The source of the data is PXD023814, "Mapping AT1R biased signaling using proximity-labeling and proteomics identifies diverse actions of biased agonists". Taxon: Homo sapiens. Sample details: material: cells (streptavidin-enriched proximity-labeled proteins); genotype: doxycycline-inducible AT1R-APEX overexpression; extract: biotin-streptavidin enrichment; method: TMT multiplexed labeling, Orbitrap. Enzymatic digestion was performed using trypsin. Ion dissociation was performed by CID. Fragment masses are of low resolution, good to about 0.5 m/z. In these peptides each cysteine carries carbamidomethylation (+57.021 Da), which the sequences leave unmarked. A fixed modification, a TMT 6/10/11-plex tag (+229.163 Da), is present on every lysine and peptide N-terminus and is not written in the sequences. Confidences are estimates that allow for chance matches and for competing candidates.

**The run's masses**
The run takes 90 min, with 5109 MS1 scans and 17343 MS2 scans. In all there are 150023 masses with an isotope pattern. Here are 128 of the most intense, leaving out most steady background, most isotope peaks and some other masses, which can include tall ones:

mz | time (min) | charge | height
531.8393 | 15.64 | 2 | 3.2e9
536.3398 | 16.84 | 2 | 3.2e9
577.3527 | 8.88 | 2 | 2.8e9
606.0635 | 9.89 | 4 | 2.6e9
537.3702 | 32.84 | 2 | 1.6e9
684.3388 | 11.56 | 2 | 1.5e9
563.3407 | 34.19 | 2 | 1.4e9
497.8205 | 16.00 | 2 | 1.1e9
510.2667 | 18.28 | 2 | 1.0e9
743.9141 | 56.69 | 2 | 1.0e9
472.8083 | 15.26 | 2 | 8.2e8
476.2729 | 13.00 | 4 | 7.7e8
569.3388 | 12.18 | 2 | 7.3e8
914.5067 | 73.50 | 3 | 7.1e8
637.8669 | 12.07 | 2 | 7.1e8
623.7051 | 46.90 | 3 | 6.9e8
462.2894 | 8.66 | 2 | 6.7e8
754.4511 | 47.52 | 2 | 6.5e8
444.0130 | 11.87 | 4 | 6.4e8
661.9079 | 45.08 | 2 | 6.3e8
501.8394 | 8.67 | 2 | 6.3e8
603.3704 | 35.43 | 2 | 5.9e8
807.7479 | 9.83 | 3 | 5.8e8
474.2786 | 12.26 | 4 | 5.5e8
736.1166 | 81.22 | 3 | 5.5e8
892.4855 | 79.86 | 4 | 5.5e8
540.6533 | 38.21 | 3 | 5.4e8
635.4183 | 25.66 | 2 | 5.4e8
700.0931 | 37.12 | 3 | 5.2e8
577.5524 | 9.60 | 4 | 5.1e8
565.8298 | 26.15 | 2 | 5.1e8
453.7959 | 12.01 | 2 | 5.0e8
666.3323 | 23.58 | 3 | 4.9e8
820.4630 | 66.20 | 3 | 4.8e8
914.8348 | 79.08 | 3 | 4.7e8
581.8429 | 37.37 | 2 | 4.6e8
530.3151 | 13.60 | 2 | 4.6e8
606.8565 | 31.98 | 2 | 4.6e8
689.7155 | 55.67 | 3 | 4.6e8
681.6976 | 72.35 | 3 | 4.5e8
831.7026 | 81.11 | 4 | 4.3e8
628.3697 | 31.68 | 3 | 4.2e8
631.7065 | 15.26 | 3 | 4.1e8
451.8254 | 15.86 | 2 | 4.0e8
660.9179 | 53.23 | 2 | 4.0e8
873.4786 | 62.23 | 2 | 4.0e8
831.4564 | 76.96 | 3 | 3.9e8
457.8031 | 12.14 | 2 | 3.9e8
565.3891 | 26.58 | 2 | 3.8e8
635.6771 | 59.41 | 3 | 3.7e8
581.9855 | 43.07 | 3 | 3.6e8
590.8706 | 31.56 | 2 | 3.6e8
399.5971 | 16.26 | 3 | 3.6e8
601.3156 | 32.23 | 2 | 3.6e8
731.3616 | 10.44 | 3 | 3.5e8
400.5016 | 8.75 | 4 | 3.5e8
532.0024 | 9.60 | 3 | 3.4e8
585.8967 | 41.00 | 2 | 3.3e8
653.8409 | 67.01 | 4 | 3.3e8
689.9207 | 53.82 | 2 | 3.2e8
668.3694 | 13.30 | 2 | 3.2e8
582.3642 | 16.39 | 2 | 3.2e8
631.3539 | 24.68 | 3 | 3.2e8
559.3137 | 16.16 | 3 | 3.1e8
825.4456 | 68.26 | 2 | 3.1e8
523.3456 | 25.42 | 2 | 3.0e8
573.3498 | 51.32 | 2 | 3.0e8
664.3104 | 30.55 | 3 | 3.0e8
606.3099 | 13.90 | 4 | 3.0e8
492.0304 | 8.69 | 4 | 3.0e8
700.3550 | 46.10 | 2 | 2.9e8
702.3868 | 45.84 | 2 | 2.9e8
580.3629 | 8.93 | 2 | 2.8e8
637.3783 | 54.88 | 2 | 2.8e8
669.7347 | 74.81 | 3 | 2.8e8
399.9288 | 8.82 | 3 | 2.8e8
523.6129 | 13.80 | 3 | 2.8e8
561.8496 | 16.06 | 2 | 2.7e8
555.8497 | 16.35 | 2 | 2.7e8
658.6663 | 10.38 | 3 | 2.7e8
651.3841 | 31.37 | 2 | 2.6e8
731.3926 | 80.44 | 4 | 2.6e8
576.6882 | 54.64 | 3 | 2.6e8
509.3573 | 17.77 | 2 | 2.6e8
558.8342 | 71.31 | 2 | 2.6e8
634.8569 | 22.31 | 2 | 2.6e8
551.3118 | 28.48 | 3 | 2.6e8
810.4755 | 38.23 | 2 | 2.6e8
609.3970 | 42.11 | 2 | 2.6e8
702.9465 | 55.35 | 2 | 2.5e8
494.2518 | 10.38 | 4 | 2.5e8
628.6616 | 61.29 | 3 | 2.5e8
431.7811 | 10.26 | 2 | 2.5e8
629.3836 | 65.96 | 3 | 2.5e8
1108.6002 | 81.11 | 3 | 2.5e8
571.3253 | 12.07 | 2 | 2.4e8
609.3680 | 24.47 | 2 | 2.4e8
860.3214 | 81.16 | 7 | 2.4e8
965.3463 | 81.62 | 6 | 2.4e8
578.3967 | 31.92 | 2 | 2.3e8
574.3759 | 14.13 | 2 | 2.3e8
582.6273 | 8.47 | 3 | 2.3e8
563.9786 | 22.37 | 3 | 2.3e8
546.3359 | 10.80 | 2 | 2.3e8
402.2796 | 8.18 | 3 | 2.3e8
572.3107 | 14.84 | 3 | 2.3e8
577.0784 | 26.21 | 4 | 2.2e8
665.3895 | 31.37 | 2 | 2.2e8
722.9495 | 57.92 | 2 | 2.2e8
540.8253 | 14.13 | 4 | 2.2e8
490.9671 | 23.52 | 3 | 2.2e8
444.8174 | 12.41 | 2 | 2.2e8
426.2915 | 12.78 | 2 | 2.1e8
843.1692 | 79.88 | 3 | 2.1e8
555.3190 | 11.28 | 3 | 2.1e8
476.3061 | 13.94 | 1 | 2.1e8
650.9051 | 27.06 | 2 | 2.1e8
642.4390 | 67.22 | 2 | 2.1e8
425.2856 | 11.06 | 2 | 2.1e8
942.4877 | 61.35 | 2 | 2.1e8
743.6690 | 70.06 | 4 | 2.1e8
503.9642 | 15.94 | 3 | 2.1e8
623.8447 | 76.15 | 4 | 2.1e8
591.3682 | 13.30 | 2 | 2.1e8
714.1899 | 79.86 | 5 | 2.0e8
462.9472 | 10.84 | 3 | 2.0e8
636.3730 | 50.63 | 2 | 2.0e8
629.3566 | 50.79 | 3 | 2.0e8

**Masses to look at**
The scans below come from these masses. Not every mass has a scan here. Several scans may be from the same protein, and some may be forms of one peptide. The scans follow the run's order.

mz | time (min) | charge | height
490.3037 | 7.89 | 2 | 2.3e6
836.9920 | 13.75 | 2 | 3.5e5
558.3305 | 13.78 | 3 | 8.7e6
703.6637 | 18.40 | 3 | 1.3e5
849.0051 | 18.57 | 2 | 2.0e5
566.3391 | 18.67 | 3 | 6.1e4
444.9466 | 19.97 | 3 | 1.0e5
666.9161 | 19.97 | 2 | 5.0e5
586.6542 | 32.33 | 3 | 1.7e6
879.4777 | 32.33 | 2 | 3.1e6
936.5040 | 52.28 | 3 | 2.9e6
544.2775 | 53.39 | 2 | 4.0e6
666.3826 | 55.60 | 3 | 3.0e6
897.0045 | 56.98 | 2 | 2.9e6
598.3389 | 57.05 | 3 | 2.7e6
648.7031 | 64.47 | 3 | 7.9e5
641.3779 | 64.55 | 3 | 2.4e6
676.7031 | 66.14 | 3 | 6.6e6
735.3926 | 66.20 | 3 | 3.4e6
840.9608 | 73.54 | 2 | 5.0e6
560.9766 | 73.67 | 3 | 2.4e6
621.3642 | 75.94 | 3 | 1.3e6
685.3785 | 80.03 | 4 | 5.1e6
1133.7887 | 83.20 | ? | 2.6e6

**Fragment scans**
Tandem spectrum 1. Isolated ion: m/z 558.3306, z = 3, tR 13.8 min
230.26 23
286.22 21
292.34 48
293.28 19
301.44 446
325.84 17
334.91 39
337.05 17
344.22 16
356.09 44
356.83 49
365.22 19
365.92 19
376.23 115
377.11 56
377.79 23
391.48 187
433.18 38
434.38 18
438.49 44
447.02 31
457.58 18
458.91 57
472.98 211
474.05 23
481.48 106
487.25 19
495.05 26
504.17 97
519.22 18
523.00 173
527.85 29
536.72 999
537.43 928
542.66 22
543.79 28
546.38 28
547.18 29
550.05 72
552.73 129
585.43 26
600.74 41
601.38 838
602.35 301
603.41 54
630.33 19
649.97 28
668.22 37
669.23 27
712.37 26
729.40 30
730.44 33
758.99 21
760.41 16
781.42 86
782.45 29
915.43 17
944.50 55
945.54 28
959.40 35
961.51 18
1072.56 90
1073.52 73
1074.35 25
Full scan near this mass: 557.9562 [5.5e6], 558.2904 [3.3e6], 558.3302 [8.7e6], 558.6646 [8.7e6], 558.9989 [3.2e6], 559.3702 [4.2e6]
Plausible peptides:
1) THSLLYQPQK	0.99
Protein: Adhesion G protein-coupled receptor L2 (ADGRL2, O95490)
Fragment matches:
ion	m/z
y3²⁺	301.44
y1	376.23
b5²⁺	391.48
b6²⁺	472.98
y2	504.17
b7²⁺	536.72
p-H2O³⁺	552.73
b8²⁺	585.43
y3	601.38
y3 M+1	602.35
y4-NH3	712.37
y4	729.40
b5	781.42
b5 M+1	782.45
b6	944.50
b6 M+1	945.54
b7	1072.56
b7 M+1	1073.52

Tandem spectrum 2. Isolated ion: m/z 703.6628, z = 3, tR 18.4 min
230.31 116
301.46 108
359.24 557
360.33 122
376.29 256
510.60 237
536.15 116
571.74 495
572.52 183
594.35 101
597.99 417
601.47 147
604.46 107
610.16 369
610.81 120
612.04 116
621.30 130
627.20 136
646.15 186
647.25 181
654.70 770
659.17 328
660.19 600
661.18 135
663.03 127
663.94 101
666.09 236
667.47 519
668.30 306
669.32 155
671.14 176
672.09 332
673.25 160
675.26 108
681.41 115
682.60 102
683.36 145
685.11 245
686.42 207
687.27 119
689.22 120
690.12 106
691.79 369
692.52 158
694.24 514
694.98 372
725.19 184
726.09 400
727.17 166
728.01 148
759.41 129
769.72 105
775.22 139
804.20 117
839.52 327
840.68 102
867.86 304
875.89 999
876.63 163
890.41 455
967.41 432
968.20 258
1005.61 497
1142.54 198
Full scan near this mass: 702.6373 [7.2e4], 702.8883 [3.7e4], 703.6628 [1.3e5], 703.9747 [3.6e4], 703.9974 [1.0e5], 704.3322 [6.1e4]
Plausible peptides:
1) EYFGLQHDDDSVDSPR	0.99
Protein: Tyrosine-protein phosphatase non-receptor type 3 (PTPN3, P26045)
Fragment matches:
ion	m/z
y3 or b1	359.24
y10²⁺	571.74
b8-H2O²⁺	601.47
b8²⁺	610.16
y6	660.19
y6 M+1	661.18
y12²⁺	692.52
y7	775.22
b5	839.52
b5 M+1	840.68
y15²⁺ or b13²⁺	875.89
y8	890.41
b6	967.41
y9	1005.61
y10	1142.54

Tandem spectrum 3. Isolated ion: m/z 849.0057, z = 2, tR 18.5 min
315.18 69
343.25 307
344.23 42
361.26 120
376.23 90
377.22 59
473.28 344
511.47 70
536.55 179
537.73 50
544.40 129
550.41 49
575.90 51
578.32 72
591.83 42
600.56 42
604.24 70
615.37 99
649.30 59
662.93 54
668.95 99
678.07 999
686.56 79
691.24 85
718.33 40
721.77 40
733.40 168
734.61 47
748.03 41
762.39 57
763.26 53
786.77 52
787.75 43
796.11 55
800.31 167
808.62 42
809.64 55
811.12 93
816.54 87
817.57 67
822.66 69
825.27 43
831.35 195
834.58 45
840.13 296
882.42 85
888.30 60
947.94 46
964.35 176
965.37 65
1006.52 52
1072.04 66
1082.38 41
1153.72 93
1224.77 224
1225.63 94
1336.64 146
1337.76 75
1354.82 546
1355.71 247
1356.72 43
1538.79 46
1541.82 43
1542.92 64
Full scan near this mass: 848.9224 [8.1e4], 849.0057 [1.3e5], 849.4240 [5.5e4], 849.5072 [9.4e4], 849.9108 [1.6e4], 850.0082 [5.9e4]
Plausible peptides:
1) IPGPSQTTAAAPK	0.99
Protein: Disco-interacting protein 2 homolog A (DIP2A, Q14689)
Fragment matches:
ion	m/z
a1	315.18
b1	343.25
y1	376.23
y2	473.28
y3	544.40
y4	615.37
y12-H2O²⁺	668.95
y12²⁺	678.07
y5	686.56
b6	809.64
p-H2O²⁺	840.13
b10	1153.72
b11	1224.77
b11 M+1	1225.63
y12-H2O	1336.64
y12	1354.82
y12 M+1	1355.71

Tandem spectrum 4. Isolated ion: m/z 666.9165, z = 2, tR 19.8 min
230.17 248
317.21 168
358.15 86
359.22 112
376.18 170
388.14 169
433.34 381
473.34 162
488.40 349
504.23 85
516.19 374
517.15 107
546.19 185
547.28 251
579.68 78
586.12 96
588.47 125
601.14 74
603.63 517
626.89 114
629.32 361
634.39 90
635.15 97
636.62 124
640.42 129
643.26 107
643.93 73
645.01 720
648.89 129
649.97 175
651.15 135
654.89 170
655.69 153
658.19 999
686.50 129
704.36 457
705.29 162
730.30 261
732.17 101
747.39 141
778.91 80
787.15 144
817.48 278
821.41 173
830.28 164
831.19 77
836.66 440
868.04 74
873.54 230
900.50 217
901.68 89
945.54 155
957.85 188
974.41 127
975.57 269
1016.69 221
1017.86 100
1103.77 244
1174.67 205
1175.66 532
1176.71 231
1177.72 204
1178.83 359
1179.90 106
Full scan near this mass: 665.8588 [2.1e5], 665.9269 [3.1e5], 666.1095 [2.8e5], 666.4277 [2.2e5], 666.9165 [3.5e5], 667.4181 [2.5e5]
Plausible peptides:
1) SAQLTGLGK	0.99
Protein: Protein sidekick-2 (SDK2, Q58EX2)
Fragment matches:
ion	m/z
b1	317.21
y1-H2O	358.15
y1-NH3	359.22
y1	376.18
b2	388.14
y2	433.34
y7²⁺	473.34
a3	488.40
b3	516.19
b3 M+1	517.15
y3	546.19
a4	601.14
y4	603.63
b4	629.32
p-H2O²⁺	658.19
y5	704.36
y5 M+1	705.29
b5	730.30
y6	817.48
b7	900.50
b7 M+1	901.68
y7	945.54
y8	1016.69
y8 M+1	1017.86

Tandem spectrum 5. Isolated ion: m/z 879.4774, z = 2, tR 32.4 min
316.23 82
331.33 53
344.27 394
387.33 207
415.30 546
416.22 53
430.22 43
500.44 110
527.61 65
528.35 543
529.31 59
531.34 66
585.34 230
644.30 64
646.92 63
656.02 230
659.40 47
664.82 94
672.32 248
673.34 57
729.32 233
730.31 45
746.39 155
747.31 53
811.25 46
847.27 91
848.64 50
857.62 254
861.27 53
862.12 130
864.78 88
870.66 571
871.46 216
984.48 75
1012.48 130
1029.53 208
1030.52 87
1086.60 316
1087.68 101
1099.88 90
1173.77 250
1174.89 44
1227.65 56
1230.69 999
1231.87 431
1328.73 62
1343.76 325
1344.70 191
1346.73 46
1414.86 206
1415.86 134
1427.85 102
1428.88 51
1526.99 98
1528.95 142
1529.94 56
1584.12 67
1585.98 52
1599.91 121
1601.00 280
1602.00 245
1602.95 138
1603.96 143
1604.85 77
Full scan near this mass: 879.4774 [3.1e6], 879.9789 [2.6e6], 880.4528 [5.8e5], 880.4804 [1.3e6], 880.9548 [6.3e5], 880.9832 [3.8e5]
Plausible peptides:
1) NAIGSGPWSQTVVGR	0.99
Protein: Protein sidekick-2 (SDK2, Q58EX2)
Fragment matches:
ion	m/z
a1	316.23
y3	331.33
b1	344.27
a2	387.33
b2	415.30
b2 M+1	416.22
y4	430.22
a3	500.44
b3	528.35
b3 M+1	529.31
y5	531.34
b4	585.34
a5	644.30
y6	659.40
b5	672.32
b5 M+1	673.34
b6 or y7-NH3	729.32
y7	746.39
y7 M+1	747.31
p-H2O²⁺	870.66
a8	984.48
b8	1012.48
y9	1029.53
y9 M+1	1030.52
y10	1086.60
y10 M+1	1087.68
y11	1173.77
y11 M+1	1174.89
b10	1227.65
y12	1230.69
y12 M+1	1231.87
b11	1328.73
y13	1343.76
y13 M+1	1344.70
y14	1414.86
y14 M+1	1415.86
b12	1427.85
b12 M+1	1428.88
b13	1526.99

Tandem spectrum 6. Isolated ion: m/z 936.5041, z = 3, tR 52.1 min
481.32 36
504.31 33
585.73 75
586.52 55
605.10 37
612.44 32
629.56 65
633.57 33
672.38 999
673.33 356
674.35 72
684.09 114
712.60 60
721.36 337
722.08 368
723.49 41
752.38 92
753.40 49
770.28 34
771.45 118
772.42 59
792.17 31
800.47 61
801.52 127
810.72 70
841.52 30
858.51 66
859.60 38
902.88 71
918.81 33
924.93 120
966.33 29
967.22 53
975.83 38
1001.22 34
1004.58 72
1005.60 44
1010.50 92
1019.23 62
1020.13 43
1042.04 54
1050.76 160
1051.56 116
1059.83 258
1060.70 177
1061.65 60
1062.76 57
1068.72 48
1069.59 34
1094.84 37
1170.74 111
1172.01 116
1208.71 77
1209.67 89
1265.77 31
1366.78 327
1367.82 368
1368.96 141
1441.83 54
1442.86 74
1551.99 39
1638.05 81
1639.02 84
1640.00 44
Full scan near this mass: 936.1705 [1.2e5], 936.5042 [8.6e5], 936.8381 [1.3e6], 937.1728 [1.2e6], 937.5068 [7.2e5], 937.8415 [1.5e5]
Plausible peptides:
1) VIAVNDYGFGTPSSPSQSVPAQK	0.99
Protein: Protein sidekick-2 (SDK2, Q58EX2)
Fragment matches:
ion	m/z
y2	504.31
b4	612.44
y10²⁺	629.56
y4	672.38
y4 M+1	673.33
b11²⁺	684.09
y12²⁺	721.36
b12-H2O²⁺	723.49
y5	771.45
y5 M+1	772.42
y14²⁺	800.47
y6	858.51
y6 M+1	859.60
b7	1004.58
b7 M+1	1005.60
b18-H2O²⁺ or b18-NH3²⁺	1010.50
b18²⁺	1019.23
b19-H2O²⁺	1059.83
b19²⁺	1068.72
y9	1170.74
b9	1208.71
b10	1265.77
b11	1366.78
y12	1441.83
b14	1638.05
b14 M+1	1639.02

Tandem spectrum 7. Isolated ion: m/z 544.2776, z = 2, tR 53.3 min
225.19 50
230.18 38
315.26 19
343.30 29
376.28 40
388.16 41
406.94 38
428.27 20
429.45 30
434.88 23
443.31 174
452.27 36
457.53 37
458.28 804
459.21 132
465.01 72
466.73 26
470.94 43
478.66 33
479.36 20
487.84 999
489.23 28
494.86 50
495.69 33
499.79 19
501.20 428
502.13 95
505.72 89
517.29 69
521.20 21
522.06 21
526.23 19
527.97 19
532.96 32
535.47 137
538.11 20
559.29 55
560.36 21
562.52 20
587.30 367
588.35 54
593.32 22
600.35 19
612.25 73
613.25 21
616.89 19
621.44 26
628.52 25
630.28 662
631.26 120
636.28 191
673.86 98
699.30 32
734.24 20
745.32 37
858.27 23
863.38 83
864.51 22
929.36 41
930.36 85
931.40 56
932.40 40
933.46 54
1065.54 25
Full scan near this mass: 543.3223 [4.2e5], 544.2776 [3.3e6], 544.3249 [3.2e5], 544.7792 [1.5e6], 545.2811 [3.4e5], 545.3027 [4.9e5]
Plausible peptides: unassigned

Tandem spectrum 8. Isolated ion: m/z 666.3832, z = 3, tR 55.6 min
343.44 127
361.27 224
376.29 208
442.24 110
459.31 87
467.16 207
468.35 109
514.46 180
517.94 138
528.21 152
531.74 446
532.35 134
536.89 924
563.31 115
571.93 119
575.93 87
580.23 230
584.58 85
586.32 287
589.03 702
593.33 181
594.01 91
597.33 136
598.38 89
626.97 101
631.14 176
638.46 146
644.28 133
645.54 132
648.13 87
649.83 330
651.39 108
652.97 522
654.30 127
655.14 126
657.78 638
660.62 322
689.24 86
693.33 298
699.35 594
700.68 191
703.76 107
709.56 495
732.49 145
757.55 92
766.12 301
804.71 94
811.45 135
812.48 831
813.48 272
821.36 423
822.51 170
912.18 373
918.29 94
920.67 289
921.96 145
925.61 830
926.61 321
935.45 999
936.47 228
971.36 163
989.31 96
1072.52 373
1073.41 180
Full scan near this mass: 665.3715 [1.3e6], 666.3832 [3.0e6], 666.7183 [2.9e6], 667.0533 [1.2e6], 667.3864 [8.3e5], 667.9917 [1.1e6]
Plausible peptides:
1) DQLLLLHNQLLYER	0.99
Protein: Hamartin (TSC1, Q92574)
Fragment matches:
ion	m/z
y3	467.16
b7²⁺	531.74
y8²⁺	536.89
y4	580.23
b3	586.32
b8²⁺	589.03
y9²⁺	593.33
y10²⁺	649.83
b9²⁺	652.97
p-H2O³⁺	660.62
y5	693.33
b4	699.35
b10²⁺	709.56
b11²⁺	766.12
b5	812.48
b5 M+1	813.48
y6	821.36
y6 M+1	822.51
b13²⁺	912.18
b6	925.61
b6 M+1	926.61
y7	935.45
y7 M+1	936.47
y8	1072.52
y8 M+1	1073.41

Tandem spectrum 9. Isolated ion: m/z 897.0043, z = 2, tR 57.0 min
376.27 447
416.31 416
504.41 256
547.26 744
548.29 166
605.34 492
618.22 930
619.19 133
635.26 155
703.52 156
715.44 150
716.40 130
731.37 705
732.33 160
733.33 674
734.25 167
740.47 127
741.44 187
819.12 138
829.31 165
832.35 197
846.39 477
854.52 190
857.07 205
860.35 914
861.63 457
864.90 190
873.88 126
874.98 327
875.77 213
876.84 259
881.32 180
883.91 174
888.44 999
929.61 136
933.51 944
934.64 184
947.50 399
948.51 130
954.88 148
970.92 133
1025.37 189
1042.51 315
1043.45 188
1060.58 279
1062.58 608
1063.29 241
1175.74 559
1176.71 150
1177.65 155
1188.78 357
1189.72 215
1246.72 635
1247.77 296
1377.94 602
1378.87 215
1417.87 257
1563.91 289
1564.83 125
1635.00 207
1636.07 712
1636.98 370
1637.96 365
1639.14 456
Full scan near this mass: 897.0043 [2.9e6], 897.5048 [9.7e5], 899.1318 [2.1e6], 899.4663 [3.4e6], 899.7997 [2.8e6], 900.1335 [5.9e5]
Plausible peptides:
1) WMALESLQTQK	0.99
Protein: Hepatocyte growth factor receptor (MET, P08581)
Fragment matches:
ion	m/z
y1	376.27
b1	416.31
y2	504.41
b2	547.26
b2 M+1	548.29
y3	605.34
b3	618.22
b3 M+1	619.19
a4	703.52
y4-H2O	715.44
b4	731.37
b4 M+1	732.33
y4	733.33
y4 M+1	734.25
y5	846.39
b5	860.35
y6	933.51
y6 M+1	934.64
b6	947.50
b6 M+1	948.51
b7-H2O	1042.51
b7-H2O M+1	1043.45
b7	1060.58
y7	1062.58
y8	1175.74
y8 M+1	1176.71
b8	1188.78
b8 M+1	1189.72
y9	1246.72
y9 M+1	1247.77
y10	1377.94
y10 M+1	1378.87
b10	1417.87

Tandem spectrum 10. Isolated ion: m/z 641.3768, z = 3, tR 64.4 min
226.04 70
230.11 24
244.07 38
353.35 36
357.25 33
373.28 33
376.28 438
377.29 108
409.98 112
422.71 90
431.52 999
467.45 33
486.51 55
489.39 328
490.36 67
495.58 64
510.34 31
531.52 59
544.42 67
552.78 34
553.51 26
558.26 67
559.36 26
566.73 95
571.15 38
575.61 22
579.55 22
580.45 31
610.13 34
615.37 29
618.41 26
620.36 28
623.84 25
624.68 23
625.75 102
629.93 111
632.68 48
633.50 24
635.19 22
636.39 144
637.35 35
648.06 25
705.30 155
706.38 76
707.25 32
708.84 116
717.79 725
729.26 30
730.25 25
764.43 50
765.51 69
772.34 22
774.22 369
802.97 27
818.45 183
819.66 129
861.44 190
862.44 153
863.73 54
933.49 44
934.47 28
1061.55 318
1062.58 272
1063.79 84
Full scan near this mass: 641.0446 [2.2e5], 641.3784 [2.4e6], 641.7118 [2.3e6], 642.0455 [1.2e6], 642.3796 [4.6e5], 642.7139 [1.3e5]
Plausible peptides:
1) SQLFIDQPQFLK	0.99
Protein: Teneurin-3 (TENM3, Q9P273)
Fragment matches:
ion	m/z
y1	376.28
y1 M+1	377.29
b5²⁺	409.98
y5²⁺	431.52
y2	489.39
y2 M+1	490.36
y7²⁺	552.78
b3	558.26
b3 M+1	559.36
y3-H2O	618.41
y3	636.39
y3 M+1	637.35
b4	705.30
b4 M+1	706.38
b10-H2O²⁺ or b10-NH3²⁺	708.84
b10²⁺	717.79
y4	764.43
b11²⁺	774.22
b5	818.45
y5	861.44
b6	933.49
b6 M+1	934.47
b7	1061.55
b7 M+1	1062.58

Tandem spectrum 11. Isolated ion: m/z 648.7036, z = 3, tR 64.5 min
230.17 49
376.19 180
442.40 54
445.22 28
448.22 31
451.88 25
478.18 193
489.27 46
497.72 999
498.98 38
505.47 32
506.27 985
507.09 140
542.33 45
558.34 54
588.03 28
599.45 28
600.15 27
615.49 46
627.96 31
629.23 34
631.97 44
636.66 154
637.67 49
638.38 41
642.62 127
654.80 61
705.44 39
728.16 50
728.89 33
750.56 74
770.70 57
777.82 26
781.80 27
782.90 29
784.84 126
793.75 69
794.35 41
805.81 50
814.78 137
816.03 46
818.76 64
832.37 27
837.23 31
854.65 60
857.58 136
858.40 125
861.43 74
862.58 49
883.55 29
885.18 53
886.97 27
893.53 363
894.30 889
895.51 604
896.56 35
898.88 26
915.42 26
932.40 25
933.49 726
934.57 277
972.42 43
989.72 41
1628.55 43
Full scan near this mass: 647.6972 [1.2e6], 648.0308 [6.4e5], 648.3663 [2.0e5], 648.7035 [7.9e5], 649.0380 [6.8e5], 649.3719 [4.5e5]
Plausible peptides: no peptide assigned

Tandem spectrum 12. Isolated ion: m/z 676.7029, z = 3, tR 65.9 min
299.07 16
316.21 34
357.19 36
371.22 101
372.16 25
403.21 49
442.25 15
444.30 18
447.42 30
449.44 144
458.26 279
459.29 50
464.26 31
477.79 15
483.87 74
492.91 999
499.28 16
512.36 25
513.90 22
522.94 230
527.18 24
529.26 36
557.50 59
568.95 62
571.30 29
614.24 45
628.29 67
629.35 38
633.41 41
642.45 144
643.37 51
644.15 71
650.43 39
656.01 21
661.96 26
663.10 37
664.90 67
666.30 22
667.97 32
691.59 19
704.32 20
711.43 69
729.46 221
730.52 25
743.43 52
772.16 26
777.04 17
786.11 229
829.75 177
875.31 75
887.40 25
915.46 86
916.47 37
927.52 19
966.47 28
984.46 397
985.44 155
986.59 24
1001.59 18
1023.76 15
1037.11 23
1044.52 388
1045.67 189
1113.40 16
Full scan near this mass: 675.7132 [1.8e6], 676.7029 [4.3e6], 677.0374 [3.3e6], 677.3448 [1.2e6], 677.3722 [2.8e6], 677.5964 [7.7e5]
Plausible peptides:
1) SVLLSWEPGSDGLSPVR	0.99
Protein: Protein sidekick-2 (SDK2, Q58EX2)
Fragment matches:
ion	m/z
y3	371.22
y4	458.26
y4 M+1	459.29
y10²⁺	492.91
b7²⁺	522.94
b3	529.26
y11²⁺	557.50
y6	628.29
b4	642.45
y12²⁺	650.43
b5-H2O	711.43
b5	729.46
b5 M+1	730.52
y7	743.43
b13²⁺	786.11
b14²⁺	829.75
y9	887.40
b6	915.46
b6 M+1	916.47
y10-H2O	966.47
y10	984.46
y10 M+1	985.44
b7	1044.52
b7 M+1	1045.67

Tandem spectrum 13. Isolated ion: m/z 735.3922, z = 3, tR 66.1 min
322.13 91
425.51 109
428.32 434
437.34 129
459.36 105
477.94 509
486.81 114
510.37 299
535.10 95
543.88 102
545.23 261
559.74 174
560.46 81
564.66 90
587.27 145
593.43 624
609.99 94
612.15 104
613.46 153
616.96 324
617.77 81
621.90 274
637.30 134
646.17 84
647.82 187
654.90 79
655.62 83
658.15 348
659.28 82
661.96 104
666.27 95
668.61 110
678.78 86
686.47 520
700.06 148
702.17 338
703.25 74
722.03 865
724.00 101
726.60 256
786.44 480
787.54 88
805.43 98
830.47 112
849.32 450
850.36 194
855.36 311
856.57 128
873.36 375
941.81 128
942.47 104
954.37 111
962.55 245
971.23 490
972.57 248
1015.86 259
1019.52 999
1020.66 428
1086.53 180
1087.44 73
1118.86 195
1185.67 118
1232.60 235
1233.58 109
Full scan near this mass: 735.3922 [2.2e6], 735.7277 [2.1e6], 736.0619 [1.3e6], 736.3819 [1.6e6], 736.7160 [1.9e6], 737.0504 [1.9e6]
Plausible peptides:
1) LSDLQSVNVGLFDQHFR	0.99
Protein: Nischarin (NISCH, Q9Y2I1)
Fragment matches:
ion	m/z
y2	322.13
y3	459.36
y8²⁺	510.37
b8²⁺	543.88
b3	545.23
y9²⁺	559.74
y4	587.27
b9²⁺	593.43
y10²⁺	616.96
b10²⁺	621.90
y11²⁺	666.27
y5	702.17
y5 M+1	703.25
b5	786.44
b5 M+1	787.54
y14²⁺	830.47
y6	849.32
y6 M+1	850.36
b14²⁺ or b6	873.36
b15²⁺	942.47
y7	962.55
b7	972.57
b16²⁺	1015.86
y8	1019.52
y8 M+1	1020.66
b8	1086.53
b8 M+1	1087.44
b9	1185.67
y10	1232.60
y10 M+1	1233.58

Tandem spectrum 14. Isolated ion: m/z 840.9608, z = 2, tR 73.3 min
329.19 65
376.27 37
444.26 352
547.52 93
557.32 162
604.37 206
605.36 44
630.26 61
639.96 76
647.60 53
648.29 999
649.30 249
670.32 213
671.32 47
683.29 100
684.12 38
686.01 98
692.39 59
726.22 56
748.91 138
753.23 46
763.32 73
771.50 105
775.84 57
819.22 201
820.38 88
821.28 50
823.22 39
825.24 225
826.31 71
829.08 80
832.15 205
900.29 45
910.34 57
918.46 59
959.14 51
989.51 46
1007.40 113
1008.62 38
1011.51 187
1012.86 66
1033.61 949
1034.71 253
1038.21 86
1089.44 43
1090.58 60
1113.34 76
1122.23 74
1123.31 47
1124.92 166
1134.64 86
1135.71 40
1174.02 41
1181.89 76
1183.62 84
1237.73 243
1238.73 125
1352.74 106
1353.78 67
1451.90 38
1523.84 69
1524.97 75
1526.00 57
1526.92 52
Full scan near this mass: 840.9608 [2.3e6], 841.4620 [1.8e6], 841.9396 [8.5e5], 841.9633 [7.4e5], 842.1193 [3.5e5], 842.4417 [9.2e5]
Plausible peptides:
1) VDLITFDTPFAGR	0.99
Protein: Biotinidase (BTD, P43251)
Fragment matches:
ion	m/z
b1	329.19
b2	444.26
y5	547.52
b3	557.32
y6-H2O	630.26
y6	648.29
y6 M+1	649.30
b4	670.32
b4 M+1	671.32
y7	763.32
b5	771.50
p-H2O²⁺	832.15
y8	910.34
b6	918.46
y9	1011.51
b7	1033.61
b7 M+1	1034.71
b8	1134.64
b8 M+1	1135.71
y11	1237.73
y11 M+1	1238.73
y12	1352.74
y12 M+1	1353.78

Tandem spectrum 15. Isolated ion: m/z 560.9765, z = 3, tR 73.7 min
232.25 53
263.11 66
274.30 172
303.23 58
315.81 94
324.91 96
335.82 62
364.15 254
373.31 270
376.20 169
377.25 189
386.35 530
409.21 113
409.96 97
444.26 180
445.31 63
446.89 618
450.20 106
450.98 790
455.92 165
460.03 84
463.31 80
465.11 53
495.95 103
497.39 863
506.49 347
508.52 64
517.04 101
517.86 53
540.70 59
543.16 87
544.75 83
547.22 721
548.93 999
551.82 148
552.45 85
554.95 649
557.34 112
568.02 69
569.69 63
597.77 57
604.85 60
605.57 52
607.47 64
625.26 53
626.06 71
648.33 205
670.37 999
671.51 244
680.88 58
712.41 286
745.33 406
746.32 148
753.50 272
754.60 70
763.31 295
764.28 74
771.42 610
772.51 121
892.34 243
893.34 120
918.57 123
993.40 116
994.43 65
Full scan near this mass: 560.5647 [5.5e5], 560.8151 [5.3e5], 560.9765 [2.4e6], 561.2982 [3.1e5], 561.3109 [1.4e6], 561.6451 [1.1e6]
The same neutral mass as scan 14, at another charge and at about the same time. Shared peaks include that scan's b2, b3, b4, b5, b6, y5, y6 and y7.
Plausible peptides:
1) VDLITFDTPFAGR	0.99
Protein: Biotinidase (BTD, P43251)
Fragment matches:
ion	m/z
y5²⁺	274.30
y3	303.23
y6-H2O²⁺	315.81
y6²⁺	324.91
y7-H2O²⁺	373.31
b5²⁺	386.35
b2	444.26
b2 M+1	445.31
y4	450.20
b6-H2O²⁺	450.98
y8²⁺	455.92
b6²⁺	460.03
y9-H2O²⁺	497.39
y9²⁺	506.49
y5	547.22
p-H2O³⁺	554.95
b3	557.34
b9-H2O²⁺	607.47
y6	648.33
b4	670.37
b4 M+1	671.51
b10-H2O²⁺	680.88
y7	763.31
y7 M+1	764.28
b5	771.42
b5 M+1	772.51
y8-H2O	892.34
y8-H2O M+1	893.34
b6	918.57
y9-H2O	993.40

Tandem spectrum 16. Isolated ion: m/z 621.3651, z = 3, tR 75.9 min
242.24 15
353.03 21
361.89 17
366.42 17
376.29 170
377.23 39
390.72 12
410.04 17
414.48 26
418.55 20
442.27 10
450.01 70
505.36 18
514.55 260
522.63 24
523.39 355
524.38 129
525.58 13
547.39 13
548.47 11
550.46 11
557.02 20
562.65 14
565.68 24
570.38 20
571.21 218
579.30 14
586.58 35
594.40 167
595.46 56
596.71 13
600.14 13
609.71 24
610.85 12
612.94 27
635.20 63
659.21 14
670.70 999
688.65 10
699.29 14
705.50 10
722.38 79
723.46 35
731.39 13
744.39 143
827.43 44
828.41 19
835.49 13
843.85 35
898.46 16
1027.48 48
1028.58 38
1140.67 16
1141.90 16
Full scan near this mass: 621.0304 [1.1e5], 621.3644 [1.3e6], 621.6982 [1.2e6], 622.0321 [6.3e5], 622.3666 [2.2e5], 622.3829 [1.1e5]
Plausible peptides:
1) INELQAELQAFK	0.99
Protein: Protein diaphanous homolog 3 (DIAPH3, Q9NSV4)
Fragment matches:
ion	m/z
y1	376.29
y1 M+1	377.23
y5²⁺	418.55
b6²⁺	450.01
b7²⁺	514.55
y2	523.39
y2 M+1	524.38
b8²⁺	571.21
b3	586.58
y3	594.40
y3 M+1	595.46
b9²⁺	635.20
b10²⁺	670.70
y4	722.38
y4 M+1	723.46
b11²⁺	744.39
b5	827.43
b5 M+1	828.41
b7	1027.48
b7 M+1	1028.58

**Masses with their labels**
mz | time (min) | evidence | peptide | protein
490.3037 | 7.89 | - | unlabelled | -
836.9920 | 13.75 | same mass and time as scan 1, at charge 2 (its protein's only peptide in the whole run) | THSLLYQPQK | ADGRL2 (rests on one peptide)
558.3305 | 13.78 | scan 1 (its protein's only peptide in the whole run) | THSLLYQPQK | ADGRL2 (rests on one peptide)
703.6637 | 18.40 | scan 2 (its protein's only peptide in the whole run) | EYFGLQHDDDSVDSPR | PTPN3 (rests on one peptide)
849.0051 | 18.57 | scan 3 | IPGPSQTTAAAPK | DIP2A
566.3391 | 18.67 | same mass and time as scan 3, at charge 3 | IPGPSQTTAAAPK | DIP2A
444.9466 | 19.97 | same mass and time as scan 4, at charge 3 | SAQLTGLGK | SDK2
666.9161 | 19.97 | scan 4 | SAQLTGLGK | SDK2
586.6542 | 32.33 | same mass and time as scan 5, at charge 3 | NAIGSGPWSQTVVGR | SDK2
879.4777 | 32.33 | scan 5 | NAIGSGPWSQTVVGR | SDK2
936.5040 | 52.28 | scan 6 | VIAVNDYGFGTPSSPSQSVPAQK | SDK2
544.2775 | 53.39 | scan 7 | unlabelled | -
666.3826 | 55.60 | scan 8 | DQLLLLHNQLLYER | TSC1
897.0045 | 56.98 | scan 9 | WMALESLQTQK | MET
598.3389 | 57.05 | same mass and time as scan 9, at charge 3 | WMALESLQTQK | MET
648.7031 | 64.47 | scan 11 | unlabelled | -
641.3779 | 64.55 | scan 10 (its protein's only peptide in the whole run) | SQLFIDQPQFLK | TENM3 (rests on one peptide)
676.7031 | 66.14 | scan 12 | SVLLSWEPGSDGLSPVR | SDK2
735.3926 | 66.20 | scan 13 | LSDLQSVNVGLFDQHFR | NISCH
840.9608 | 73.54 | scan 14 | VDLITFDTPFAGR | BTD
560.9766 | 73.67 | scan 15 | VDLITFDTPFAGR | BTD
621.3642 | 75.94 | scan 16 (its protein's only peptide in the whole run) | INELQAELQAFK | DIAPH3 (rests on one peptide)
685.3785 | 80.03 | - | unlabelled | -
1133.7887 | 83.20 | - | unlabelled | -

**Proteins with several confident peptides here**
- Scans 4, 5, 6 and 12: 4 peptides of Protein sidekick-2 (SDK2, Q58EX2). These scans cover residues 1179-1193, 1260-1268, 1417-1433 and 1900-1922 of its 2172 residues.